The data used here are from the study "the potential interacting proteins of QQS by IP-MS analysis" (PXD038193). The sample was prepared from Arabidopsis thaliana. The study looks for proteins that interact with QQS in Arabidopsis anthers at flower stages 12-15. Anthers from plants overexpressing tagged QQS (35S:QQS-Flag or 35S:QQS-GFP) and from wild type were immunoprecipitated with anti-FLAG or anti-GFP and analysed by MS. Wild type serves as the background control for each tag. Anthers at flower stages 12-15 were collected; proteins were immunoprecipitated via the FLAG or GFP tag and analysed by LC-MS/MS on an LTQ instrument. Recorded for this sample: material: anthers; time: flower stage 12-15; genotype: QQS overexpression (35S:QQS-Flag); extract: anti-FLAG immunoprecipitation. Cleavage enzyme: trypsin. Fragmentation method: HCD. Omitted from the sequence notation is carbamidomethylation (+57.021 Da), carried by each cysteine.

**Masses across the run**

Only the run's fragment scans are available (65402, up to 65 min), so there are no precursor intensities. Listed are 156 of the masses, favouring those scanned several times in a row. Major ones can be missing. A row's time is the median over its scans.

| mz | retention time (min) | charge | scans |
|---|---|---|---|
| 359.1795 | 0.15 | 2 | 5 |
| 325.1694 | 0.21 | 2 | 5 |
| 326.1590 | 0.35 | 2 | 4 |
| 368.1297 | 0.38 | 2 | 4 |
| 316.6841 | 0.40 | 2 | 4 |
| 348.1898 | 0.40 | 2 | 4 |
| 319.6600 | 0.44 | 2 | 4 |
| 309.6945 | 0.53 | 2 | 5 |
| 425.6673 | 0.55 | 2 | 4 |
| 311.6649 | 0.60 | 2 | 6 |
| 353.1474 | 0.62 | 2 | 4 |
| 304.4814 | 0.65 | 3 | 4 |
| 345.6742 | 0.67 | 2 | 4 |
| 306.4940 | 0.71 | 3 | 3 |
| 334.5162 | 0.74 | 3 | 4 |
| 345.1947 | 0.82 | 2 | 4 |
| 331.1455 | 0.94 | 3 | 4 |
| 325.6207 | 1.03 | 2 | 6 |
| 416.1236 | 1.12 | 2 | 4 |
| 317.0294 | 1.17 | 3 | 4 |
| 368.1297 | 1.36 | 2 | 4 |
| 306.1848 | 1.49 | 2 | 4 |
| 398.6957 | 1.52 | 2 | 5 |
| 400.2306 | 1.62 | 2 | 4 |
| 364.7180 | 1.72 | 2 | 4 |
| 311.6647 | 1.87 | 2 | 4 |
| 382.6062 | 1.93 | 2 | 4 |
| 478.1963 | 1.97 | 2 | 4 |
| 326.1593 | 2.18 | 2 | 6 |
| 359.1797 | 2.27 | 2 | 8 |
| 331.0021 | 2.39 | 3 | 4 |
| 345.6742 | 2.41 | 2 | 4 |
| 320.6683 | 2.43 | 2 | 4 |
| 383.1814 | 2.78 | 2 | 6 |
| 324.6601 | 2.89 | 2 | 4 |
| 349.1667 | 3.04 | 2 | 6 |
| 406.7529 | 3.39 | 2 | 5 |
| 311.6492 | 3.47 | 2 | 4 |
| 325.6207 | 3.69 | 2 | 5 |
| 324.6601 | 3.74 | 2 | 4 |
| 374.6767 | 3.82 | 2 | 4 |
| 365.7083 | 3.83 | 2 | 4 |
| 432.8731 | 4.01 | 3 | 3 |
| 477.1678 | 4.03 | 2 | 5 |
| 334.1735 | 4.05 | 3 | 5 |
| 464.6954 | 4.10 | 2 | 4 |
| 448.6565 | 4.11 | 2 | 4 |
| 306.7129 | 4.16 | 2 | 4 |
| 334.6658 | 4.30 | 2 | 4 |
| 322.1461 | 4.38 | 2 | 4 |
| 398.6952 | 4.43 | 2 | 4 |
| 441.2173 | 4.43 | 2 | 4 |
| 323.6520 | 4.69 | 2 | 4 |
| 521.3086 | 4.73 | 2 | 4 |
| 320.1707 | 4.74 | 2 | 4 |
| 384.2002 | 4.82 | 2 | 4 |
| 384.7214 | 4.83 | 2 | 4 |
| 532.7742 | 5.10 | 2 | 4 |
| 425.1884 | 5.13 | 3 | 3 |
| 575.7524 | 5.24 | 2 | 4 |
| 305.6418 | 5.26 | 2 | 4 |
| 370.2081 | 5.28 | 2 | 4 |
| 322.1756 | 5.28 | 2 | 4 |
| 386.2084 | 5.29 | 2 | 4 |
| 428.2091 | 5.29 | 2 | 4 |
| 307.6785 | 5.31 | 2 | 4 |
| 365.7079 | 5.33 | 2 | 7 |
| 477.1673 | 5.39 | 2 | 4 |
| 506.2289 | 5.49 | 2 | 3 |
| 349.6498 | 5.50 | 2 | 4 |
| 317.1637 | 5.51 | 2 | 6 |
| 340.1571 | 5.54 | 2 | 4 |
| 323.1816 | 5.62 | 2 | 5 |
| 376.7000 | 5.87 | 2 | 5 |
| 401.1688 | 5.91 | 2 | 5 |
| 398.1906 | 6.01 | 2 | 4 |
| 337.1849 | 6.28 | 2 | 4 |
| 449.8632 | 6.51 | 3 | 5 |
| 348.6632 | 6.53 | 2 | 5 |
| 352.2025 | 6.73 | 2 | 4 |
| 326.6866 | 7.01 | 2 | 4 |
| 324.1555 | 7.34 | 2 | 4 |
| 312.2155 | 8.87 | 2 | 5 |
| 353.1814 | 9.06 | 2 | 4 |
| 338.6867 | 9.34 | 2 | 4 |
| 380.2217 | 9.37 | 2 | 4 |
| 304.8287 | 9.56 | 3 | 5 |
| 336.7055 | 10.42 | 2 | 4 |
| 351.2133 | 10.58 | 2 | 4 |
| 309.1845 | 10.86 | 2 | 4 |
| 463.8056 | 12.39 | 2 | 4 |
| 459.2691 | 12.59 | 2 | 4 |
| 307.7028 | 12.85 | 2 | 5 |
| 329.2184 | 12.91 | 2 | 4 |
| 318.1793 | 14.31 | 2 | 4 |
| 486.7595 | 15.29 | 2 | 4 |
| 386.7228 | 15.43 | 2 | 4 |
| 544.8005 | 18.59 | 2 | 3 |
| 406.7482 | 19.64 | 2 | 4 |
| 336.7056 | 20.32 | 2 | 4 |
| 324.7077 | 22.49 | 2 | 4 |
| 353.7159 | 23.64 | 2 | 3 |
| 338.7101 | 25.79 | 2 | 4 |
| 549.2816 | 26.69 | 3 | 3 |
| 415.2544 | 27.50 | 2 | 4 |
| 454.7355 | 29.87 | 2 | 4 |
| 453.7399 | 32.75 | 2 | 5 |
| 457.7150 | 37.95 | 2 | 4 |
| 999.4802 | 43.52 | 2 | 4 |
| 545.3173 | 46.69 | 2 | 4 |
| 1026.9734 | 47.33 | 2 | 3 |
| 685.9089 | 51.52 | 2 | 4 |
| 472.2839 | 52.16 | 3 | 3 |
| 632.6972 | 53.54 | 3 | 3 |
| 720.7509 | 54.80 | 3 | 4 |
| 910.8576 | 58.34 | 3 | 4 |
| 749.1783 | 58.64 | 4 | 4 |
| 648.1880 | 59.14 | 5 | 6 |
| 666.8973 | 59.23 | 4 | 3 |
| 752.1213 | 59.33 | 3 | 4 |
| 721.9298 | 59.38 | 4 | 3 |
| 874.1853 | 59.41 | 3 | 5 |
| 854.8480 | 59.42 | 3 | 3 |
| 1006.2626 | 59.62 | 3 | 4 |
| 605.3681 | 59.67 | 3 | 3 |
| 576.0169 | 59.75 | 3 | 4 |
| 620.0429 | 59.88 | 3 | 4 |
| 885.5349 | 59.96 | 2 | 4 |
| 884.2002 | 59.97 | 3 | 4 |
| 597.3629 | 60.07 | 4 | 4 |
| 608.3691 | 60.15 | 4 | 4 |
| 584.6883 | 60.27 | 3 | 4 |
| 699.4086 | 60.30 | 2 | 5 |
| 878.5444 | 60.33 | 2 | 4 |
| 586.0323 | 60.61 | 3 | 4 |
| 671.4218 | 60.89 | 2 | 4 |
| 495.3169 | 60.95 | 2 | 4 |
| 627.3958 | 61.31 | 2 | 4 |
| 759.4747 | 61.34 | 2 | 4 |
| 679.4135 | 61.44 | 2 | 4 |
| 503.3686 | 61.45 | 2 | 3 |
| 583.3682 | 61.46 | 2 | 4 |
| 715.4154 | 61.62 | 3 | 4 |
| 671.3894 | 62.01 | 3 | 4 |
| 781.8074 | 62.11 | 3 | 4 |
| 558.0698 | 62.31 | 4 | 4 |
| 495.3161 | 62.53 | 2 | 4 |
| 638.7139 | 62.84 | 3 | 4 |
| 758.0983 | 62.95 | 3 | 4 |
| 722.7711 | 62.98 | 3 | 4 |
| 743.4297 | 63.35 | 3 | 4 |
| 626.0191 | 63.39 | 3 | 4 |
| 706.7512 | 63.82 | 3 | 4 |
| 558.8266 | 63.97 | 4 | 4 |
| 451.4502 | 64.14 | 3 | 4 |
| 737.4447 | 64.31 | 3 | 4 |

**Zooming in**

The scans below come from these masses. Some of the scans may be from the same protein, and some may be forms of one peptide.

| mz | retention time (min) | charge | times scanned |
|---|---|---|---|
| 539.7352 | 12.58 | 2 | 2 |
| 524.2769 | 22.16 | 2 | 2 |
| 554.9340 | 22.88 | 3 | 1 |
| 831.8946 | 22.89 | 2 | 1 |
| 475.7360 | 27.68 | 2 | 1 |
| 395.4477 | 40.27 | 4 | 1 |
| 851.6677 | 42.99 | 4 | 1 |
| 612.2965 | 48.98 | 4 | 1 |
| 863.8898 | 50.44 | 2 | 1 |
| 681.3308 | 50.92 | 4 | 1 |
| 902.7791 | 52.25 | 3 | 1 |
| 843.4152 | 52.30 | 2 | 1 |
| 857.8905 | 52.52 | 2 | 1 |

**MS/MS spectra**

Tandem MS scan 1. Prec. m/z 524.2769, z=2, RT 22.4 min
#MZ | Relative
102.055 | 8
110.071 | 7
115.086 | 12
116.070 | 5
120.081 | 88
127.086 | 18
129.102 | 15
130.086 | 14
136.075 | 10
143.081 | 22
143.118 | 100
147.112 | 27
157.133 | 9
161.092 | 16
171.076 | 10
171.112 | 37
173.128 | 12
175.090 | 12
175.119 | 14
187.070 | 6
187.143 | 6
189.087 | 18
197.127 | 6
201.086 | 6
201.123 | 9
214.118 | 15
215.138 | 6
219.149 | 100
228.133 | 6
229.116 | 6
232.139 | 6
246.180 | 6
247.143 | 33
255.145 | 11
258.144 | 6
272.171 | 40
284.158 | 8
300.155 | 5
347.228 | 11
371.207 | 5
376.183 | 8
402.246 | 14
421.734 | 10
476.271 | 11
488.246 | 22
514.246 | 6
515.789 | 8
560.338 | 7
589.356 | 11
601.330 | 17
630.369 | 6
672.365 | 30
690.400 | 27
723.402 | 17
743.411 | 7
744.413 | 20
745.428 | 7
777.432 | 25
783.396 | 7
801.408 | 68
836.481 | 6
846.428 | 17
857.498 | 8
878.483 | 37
First choice: FVEALSEPR [confident]
Ions assigned: {"102.055": "Imm-E", "120.081": "Imm-F", "175.119": "y1", "219.149": "a2", "247.143": "b2", "255.145": "y2-NH3", "272.171": "y2", "300.155": "int VEA", "376.183": "b3", "488.246": "y4", "601.330": "y5", "672.365": "y6", "783.396": "y7-H2O", "801.408": "y7"}

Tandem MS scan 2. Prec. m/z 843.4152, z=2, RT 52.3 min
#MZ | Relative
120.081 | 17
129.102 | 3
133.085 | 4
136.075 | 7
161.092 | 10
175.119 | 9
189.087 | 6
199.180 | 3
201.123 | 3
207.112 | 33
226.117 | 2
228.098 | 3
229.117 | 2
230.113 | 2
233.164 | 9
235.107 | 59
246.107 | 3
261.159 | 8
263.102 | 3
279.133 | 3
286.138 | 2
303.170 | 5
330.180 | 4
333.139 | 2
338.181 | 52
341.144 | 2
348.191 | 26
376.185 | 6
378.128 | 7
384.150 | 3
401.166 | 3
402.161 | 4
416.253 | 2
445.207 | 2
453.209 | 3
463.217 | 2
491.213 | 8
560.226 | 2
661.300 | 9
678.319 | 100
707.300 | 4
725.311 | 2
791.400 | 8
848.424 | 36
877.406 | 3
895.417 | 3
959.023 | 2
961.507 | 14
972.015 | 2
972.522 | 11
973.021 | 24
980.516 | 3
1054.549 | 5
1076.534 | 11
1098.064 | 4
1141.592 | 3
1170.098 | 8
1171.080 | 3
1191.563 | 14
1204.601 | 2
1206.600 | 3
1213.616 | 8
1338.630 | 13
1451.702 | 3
First choice: SFLFDDLGIPQDYR [confident]
Ions assigned: {"120.081": "Imm-F", "136.075": "Imm-Y", "175.119": "y1", "201.123": "int DL-CO", "207.112": "a2", "226.117": "int PQ", "229.117": "int DL", "233.164": "int FL-CO", "235.107": "b2", "261.159": "int FL", "263.102": "int FD", "286.138": "int DLG", "330.180": "b3-H2O", "338.181": "y2", "341.144": "int PQD", "348.191": "b3", "376.185": "int LFD", "378.128": "int FDD", "401.166": "int DDLG", "453.209": "y3", "491.213": "int LFDD", "678.319": "y5", "707.300": "b6-H2O", "725.311": "b6", "791.400": "y6", "848.424": "y7", "877.406": "b8-H2O", "895.417": "b8", "961.507": "y8", "1076.534": "y9", "1191.563": "y10", "1338.630": "y11", "1451.702": "y12"}

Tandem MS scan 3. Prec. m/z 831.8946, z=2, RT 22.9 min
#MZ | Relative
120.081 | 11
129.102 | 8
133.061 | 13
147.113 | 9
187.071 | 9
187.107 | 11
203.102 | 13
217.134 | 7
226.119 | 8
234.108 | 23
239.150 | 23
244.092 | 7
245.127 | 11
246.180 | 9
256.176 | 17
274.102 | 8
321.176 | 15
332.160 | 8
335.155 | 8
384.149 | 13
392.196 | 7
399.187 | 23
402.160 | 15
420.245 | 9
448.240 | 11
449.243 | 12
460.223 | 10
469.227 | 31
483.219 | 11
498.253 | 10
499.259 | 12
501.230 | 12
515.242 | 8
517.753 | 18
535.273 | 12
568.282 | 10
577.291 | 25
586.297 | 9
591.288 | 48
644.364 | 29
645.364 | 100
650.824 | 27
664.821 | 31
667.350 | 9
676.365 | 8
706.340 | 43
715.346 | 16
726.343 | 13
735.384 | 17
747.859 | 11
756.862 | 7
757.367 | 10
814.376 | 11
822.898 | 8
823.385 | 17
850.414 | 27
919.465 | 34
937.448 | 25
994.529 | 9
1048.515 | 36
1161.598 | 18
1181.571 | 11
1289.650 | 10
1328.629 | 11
First choice: VRPSSAHDSPFFTTN [confident]
Ions assigned: {"120.081": "Imm-F", "133.061": "y1", "203.102": "int TT", "217.134": "int PF-CO", "234.108": "y2", "239.150": "b2-NH3", "245.127": "int PF", "256.176": "b2", "332.160": "int SPF", "335.155": "y3", "392.196": "int PFF", "460.223": "b9-H2O²⁺", "469.227": "b9²⁺", "517.753": "b10²⁺", "591.288": "b11²⁺", "664.821": "b12²⁺", "706.340": "b13-H2O²⁺", "715.346": "b13²⁺", "726.343": "y6", "735.384": "b7", "756.862": "b14-H2O²⁺", "757.367": "b14-H2O²⁺ M+1", "823.385": "parent-NH3²⁺", "850.414": "b8", "937.448": "b9", "1181.571": "b11", "1328.629": "b12"}

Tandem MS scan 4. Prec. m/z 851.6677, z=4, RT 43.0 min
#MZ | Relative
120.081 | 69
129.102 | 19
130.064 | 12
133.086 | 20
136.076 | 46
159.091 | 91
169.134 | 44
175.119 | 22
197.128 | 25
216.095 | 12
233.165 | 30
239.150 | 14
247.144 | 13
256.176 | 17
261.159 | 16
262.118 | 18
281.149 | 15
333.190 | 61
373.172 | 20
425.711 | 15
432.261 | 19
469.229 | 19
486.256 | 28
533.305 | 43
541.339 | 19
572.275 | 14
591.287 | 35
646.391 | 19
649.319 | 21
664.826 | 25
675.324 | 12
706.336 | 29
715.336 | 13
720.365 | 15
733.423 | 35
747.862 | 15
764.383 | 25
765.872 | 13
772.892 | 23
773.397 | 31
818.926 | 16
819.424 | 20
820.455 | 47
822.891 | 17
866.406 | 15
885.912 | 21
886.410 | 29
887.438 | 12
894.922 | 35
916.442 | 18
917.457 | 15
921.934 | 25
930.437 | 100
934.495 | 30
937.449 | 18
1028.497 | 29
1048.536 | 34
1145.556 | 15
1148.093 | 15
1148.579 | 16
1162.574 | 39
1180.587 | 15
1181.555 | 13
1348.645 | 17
Against scan 3, the neutral mass is about 1740.87 Da heavier. Recurring here: scan 3's b2, b9, b9²⁺, b11, b11²⁺, b12²⁺ and b13²⁺.
First choice: VRPSSAHDSPFFTTNSGAPVWNNNSSLTVGTR [confident]
Ions assigned: {"120.081": "b2-NH3²⁺", "159.091": "Imm-W", "169.134": "int PV-CO", "175.119": "y1", "197.128": "int PV", "239.150": "b2-NH3", "256.176": "b2", "333.190": "y3", "425.711": "b8²⁺", "432.261": "y4", "469.229": "b9²⁺", "533.305": "y5", "591.287": "b11²⁺", "646.391": "y6", "664.826": "b12²⁺", "706.336": "b13-H2O²⁺", "715.336": "b13²⁺", "733.423": "y7", "764.383": "y14-NH3²⁺", "765.872": "b14²⁺", "772.892": "y14²⁺", "773.397": "y14²⁺ M+1", "820.455": "y8", "822.891": "b15²⁺", "866.406": "b16²⁺", "885.912": "b17-H2O²⁺", "886.410": "b17-NH3²⁺", "894.922": "b17²⁺", "917.457": "y9-NH3", "921.934": "b18-NH3²⁺", "930.437": "b18²⁺", "934.495": "y9", "937.449": "b9", "1028.497": "b20²⁺", "1048.536": "y10", "1145.556": "y11-NH3", "1162.574": "y11", "1181.555": "b11", "1348.645": "y12"}

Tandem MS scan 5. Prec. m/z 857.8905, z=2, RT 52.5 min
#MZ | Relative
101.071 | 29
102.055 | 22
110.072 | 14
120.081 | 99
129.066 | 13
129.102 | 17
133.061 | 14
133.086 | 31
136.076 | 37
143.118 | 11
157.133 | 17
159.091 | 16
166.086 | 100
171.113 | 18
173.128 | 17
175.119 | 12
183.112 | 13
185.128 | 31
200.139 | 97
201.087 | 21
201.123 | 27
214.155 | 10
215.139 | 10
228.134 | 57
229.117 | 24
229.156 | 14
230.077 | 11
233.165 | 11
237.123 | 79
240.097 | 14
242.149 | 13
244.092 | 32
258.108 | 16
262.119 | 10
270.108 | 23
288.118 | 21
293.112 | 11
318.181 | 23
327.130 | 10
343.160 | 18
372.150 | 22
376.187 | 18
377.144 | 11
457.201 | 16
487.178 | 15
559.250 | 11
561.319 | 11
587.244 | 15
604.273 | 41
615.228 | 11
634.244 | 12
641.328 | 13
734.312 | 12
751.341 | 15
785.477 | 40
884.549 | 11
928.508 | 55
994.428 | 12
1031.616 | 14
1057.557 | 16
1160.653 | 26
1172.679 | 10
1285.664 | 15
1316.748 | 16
First choice: NIDNFFNENEQIAF [confident]
Ions assigned: {"101.071": "Imm-Q", "102.055": "Imm-E", "120.081": "Imm-F", "166.086": "y1", "200.139": "a2", "228.134": "b2", "237.123": "y2", "343.160": "b3", "372.150": "int NEQ", "377.144": "int DNF", "457.201": "b4", "487.178": "int NENE", "587.244": "b5-NH3", "604.273": "b5", "734.312": "b6-NH3", "751.341": "b6", "994.428": "b8"}

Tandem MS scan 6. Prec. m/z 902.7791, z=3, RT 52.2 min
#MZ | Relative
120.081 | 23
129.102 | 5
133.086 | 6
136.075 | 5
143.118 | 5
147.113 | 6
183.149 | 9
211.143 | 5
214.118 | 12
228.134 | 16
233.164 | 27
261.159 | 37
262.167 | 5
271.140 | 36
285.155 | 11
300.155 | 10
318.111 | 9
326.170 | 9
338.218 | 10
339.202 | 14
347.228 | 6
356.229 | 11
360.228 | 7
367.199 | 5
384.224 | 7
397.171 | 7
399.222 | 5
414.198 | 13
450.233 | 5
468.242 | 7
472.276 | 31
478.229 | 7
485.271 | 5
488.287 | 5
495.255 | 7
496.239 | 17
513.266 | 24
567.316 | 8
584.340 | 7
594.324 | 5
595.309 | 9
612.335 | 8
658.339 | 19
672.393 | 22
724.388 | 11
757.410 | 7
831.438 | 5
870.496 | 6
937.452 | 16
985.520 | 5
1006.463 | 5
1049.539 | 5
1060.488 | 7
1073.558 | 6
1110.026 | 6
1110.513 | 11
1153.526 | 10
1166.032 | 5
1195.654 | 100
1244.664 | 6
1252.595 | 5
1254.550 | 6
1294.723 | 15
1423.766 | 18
First choice: LFVQVMDPAHEDKFDFDPLDVTK [probable]
Ions assigned: {"120.081": "Imm-F", "129.102": "y1-H2O", "147.113": "y1", "233.164": "a2", "261.159": "b2", "326.170": "int DPL", "347.228": "y3", "360.228": "b3", "488.287": "b4", "672.393": "y6", "937.452": "y16²⁺", "1060.488": "y18²⁺", "1110.026": "y19²⁺"}

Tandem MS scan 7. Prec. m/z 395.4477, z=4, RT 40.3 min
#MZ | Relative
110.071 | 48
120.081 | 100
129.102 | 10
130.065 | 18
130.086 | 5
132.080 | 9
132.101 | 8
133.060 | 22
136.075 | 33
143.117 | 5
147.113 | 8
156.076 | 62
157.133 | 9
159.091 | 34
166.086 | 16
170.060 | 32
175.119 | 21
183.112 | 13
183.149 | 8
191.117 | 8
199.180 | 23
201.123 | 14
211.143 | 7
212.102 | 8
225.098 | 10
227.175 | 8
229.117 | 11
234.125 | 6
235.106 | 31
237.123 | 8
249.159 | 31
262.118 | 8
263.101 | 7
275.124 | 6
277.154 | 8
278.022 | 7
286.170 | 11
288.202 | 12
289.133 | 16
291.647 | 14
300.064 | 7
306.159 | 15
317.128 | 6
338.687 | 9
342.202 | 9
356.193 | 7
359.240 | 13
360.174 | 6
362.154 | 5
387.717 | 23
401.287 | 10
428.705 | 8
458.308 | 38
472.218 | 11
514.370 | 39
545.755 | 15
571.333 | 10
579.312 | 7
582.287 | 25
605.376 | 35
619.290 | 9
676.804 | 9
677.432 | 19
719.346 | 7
First choice: ILDFFSHHPESLH [confident]
Ions assigned: {"110.071": "Imm-H", "120.081": "Imm-F", "156.076": "y1", "199.180": "a2", "227.175": "b2", "291.647": "y5²⁺", "342.202": "b3", "356.193": "y3", "360.174": "y6²⁺", "362.154": "int SHH", "428.705": "y7²⁺", "472.218": "y8²⁺", "545.755": "y9²⁺", "582.287": "y5", "619.290": "y10²⁺", "676.804": "y11²⁺", "719.346": "y6"}

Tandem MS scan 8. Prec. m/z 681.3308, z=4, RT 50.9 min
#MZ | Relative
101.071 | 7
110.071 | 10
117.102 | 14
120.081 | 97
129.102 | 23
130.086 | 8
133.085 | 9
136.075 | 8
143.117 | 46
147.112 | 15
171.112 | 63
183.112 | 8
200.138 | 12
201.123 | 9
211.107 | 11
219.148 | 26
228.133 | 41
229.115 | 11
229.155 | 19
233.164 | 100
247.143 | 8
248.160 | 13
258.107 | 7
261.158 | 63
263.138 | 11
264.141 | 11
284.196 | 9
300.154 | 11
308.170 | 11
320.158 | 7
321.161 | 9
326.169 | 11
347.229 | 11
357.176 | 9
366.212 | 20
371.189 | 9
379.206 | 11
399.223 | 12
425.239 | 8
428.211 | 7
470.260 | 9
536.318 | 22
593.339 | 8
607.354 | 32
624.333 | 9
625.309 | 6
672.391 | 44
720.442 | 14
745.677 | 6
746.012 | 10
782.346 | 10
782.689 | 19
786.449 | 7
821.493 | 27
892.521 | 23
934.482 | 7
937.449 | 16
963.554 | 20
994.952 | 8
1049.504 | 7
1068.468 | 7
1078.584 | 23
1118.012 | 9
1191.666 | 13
Against scan 6, the neutral mass is about 15.98 Da heavier. The peaks in common include scan 6's b2, y1, y3, y6 and y16²⁺. Shifted by that mass, divided by the ion's charge: that scan's y18²⁺ to 1068.468, y19²⁺ to 1118.012.
First choice: LFVQVM(ox)DPAHEDKFDFDPLDVTK [confident]
Ions assigned: {"101.071": "Imm-Q", "110.071": "Imm-H", "120.081": "Imm-F", "129.102": "y1-H2O", "130.086": "y1-NH3", "147.112": "y1", "233.164": "a2", "248.160": "y2", "261.158": "b2", "326.169": "int DPL", "347.229": "y3", "425.239": "int PLDV", "672.391": "y6", "745.677": "y19³⁺", "746.012": "y19³⁺ M+1", "934.482": "y8", "937.449": "y16²⁺", "994.952": "y17²⁺", "1049.504": "y9", "1068.468": "y18²⁺", "1118.012": "y19²⁺"}

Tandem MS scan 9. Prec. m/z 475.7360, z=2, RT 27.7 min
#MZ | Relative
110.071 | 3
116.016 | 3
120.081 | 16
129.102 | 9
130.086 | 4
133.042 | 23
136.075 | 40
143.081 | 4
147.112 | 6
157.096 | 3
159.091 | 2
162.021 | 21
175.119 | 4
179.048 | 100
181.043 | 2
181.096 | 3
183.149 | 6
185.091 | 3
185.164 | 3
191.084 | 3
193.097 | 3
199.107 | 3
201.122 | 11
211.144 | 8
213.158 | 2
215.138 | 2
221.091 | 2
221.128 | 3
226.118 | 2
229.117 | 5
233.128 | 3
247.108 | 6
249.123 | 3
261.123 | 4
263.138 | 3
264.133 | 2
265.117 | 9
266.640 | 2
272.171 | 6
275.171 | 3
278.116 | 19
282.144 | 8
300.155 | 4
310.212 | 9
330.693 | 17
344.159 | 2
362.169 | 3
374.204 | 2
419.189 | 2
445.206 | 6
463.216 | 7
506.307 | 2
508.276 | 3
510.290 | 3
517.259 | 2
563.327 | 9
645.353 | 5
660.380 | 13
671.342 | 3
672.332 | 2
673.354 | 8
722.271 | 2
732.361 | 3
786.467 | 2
First choice: YPTTPIVC [confident]
Ions assigned: {"133.042": "Imm-C(cam)", "136.075": "Imm-Y", "179.048": "y1", "181.096": "int PT-H2O", "183.149": "int PI-CO", "185.164": "int IV-CO", "199.107": "int PT", "211.144": "int PI", "213.158": "int IV", "233.128": "a2", "261.123": "b2", "278.116": "y2", "282.144": "int PTT-H2O", "300.155": "int PTT", "310.212": "int PIV", "344.159": "b3-H2O", "362.169": "b3", "445.206": "b4-H2O", "463.216": "b4", "510.290": "int PTTPI", "672.332": "y6-H2O", "673.354": "b6"}

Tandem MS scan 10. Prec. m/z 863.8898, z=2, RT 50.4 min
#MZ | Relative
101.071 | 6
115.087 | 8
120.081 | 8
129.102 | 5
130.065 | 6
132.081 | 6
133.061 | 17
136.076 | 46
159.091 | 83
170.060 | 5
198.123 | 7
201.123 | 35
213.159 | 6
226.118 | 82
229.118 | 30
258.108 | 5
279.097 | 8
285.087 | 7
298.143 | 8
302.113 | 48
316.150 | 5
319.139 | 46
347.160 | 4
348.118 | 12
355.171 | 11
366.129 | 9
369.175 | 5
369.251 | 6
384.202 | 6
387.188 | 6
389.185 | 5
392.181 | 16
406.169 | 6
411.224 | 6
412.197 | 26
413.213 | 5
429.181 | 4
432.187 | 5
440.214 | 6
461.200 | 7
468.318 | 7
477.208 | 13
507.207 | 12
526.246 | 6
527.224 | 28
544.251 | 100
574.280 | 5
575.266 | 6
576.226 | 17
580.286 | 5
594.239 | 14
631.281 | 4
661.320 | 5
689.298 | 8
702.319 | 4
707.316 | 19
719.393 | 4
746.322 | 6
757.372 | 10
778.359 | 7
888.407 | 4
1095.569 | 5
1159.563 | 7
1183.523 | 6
First choice: DLYDSIAAGNYPQWN [confident]
Ions assigned: {"101.071": "Imm-Q", "133.061": "y1", "136.076": "Imm-Y", "159.091": "Imm-W", "198.123": "int PQ-CO", "201.123": "a2", "226.118": "int PQ", "229.118": "b2", "279.097": "int YD", "302.113": "y2-NH3", "316.150": "int DSI", "319.139": "y2", "348.118": "int YDS-H2O", "366.129": "int YDS", "387.188": "int DSIA", "392.181": "b3", "406.169": "int AGNY", "412.197": "int PQW", "432.187": "int GNYP", "507.207": "b4", "527.224": "y4-NH3", "544.251": "y4", "576.226": "b5-H2O", "594.239": "b5", "707.316": "b6", "778.359": "b7", "888.407": "b9-H2O", "1183.523": "b11"}

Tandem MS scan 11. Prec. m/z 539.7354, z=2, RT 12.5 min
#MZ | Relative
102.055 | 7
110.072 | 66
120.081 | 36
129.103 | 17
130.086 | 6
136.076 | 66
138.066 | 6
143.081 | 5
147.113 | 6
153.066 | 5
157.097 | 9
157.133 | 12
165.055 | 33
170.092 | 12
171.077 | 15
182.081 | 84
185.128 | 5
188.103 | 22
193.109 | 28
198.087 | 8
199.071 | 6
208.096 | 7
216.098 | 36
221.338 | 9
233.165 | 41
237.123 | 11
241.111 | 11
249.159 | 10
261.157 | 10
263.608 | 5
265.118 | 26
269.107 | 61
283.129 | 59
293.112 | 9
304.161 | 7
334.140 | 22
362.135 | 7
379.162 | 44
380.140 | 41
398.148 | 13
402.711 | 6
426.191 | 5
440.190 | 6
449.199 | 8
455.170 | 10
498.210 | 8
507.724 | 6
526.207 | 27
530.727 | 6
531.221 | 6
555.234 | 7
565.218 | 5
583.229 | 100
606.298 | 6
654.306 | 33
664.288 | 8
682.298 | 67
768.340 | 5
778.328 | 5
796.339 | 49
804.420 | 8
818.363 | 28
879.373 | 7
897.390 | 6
First choice: HMEGAGVNTY [confident]
Ions assigned: {"102.055": "Imm-E", "110.072": "Imm-H", "129.103": "int GV-CO", "136.076": "Imm-Y", "157.097": "int GV", "182.081": "y1", "188.103": "int NT-CO", "198.087": "int NT-H2O", "216.098": "int NT", "241.111": "a2", "263.608": "b5²⁺", "265.118": "y2-H2O", "269.107": "b2", "283.129": "y2", "379.162": "y3-H2O", "380.140": "b3-H2O", "398.148": "b3", "440.190": "b9-H2O²⁺", "449.199": "b9²⁺", "455.170": "b4", "498.210": "a5", "526.207": "b5", "530.727": "parent-H2O²⁺", "531.221": "parent-NH3²⁺", "555.234": "a6", "565.218": "b6-H2O", "583.229": "b6", "654.306": "a7", "664.288": "b7-H2O", "682.298": "b7", "768.340": "a8", "778.328": "b8-H2O", "796.339": "b8", "879.373": "b9-H2O", "897.390": "b9"}

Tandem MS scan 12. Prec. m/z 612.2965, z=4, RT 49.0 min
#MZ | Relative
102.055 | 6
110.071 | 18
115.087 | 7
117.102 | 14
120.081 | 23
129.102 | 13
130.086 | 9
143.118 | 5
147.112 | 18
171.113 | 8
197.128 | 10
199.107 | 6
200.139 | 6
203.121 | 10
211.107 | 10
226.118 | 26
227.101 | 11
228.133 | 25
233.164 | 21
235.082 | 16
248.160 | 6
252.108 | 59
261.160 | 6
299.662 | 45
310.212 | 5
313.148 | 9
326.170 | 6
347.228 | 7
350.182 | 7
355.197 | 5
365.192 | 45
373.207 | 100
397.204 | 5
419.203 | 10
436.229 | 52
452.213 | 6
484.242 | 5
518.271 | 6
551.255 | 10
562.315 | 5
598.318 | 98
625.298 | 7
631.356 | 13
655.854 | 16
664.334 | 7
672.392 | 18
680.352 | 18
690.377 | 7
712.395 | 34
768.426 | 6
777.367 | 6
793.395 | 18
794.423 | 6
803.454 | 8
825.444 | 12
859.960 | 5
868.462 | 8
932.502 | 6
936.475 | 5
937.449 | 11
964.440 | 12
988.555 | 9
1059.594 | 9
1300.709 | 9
Relative to scan 6, this peptide measures about 260.16 Da lighter. Recurring here: scan 6's y1, y3, y6 and y16²⁺. Moved by the same mass: scan 6's b4 to 228.133 (b2 here).
First choice: VQVMDPAHEDKFDFDPLDVTK [probable]
Ions assigned: {"102.055": "Imm-E", "110.071": "Imm-H", "120.081": "Imm-F", "129.102": "y1-H2O", "130.086": "y1-NH3", "147.112": "y1", "200.139": "a2", "211.107": "b2-NH3", "228.133": "b2", "248.160": "y2", "347.228": "y3", "625.298": "y16³⁺", "672.392": "y6", "937.449": "y16²⁺"}

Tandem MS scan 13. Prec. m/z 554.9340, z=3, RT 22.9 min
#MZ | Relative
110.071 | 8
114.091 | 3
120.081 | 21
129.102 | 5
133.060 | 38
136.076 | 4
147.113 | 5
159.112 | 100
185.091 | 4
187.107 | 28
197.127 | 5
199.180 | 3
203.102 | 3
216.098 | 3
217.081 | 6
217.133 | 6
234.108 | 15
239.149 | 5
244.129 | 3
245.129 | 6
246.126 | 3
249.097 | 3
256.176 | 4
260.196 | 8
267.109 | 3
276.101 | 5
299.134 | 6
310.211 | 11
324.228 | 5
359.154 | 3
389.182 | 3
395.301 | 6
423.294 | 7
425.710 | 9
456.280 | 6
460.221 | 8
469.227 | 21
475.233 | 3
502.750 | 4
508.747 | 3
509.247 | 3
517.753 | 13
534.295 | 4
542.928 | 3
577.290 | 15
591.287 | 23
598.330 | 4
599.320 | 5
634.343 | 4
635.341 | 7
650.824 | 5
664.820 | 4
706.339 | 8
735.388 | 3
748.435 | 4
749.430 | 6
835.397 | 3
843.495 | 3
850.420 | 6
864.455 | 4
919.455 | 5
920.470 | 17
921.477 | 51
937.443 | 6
Same neutral mass as scan 3, at another charge and at about the same time. Recurring here: scan 3's b8, b9, b9²⁺, b10²⁺, b11²⁺, b12²⁺, y1 and y2.
First choice: VRPSSAHDSPFFTTN [confident]
Ions assigned: {"110.071": "Imm-H", "120.081": "b2-NH3²⁺", "133.060": "y1", "216.098": "y2-H2O", "217.081": "y2-NH3", "234.108": "y2", "239.149": "b2-NH3", "256.176": "b2", "425.710": "b8²⁺", "460.221": "b9-H2O²⁺", "469.227": "b9²⁺", "508.747": "b10-H2O²⁺", "509.247": "b10-H2O²⁺ M+1", "517.753": "b10²⁺", "591.287": "b11²⁺", "598.330": "b6", "664.820": "b12²⁺", "706.339": "b13-H2O²⁺", "735.388": "b7", "850.420": "b8", "937.443": "b9"}

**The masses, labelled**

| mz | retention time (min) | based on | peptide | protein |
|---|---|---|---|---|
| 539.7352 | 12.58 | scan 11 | HMEGAGVNTY | CAT1 |
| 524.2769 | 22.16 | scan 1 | FVEALSEPR | CAT1 |
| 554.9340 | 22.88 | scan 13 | VRPSSAHDSPFFTTN | CAT1 |
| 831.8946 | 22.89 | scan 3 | VRPSSAHDSPFFTTN | CAT1 |
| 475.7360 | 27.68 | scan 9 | YPTTPIVC | CAT1 |
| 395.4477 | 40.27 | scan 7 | ILDFFSHHPESLH | CAT1 |
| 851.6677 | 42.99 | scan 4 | VRPSSAHDSPFFTTNSGAPVWNNNSSLTVGTR | CAT1 |
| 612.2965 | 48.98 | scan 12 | VQVMDPAHEDKFDFDPLDVTK | CAT1 |
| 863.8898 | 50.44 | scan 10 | DLYDSIAAGNYPQWN | CAT1 |
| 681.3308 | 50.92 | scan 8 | LFVQVM(ox)DPAHEDKFDFDPLDVTK | CAT1 |
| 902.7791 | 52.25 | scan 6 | LFVQVMDPAHEDKFDFDPLDVTK | CAT1 |
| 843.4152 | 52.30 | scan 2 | SFLFDDLGIPQDYR | CAT1 |
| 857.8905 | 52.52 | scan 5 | NIDNFFNENEQIAF | CAT1 |

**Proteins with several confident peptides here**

- Scans 1, 2, 3, 4, 5, 6, 7, 8, 9, 10, 11, 12 and 13: 11 peptides of Catalase-1 (CAT1, Q96528). These scans cover residues 6-37, 172-184, 187-210, 254-291, 311-324, 406-413 and 450-458 of its 492 residues.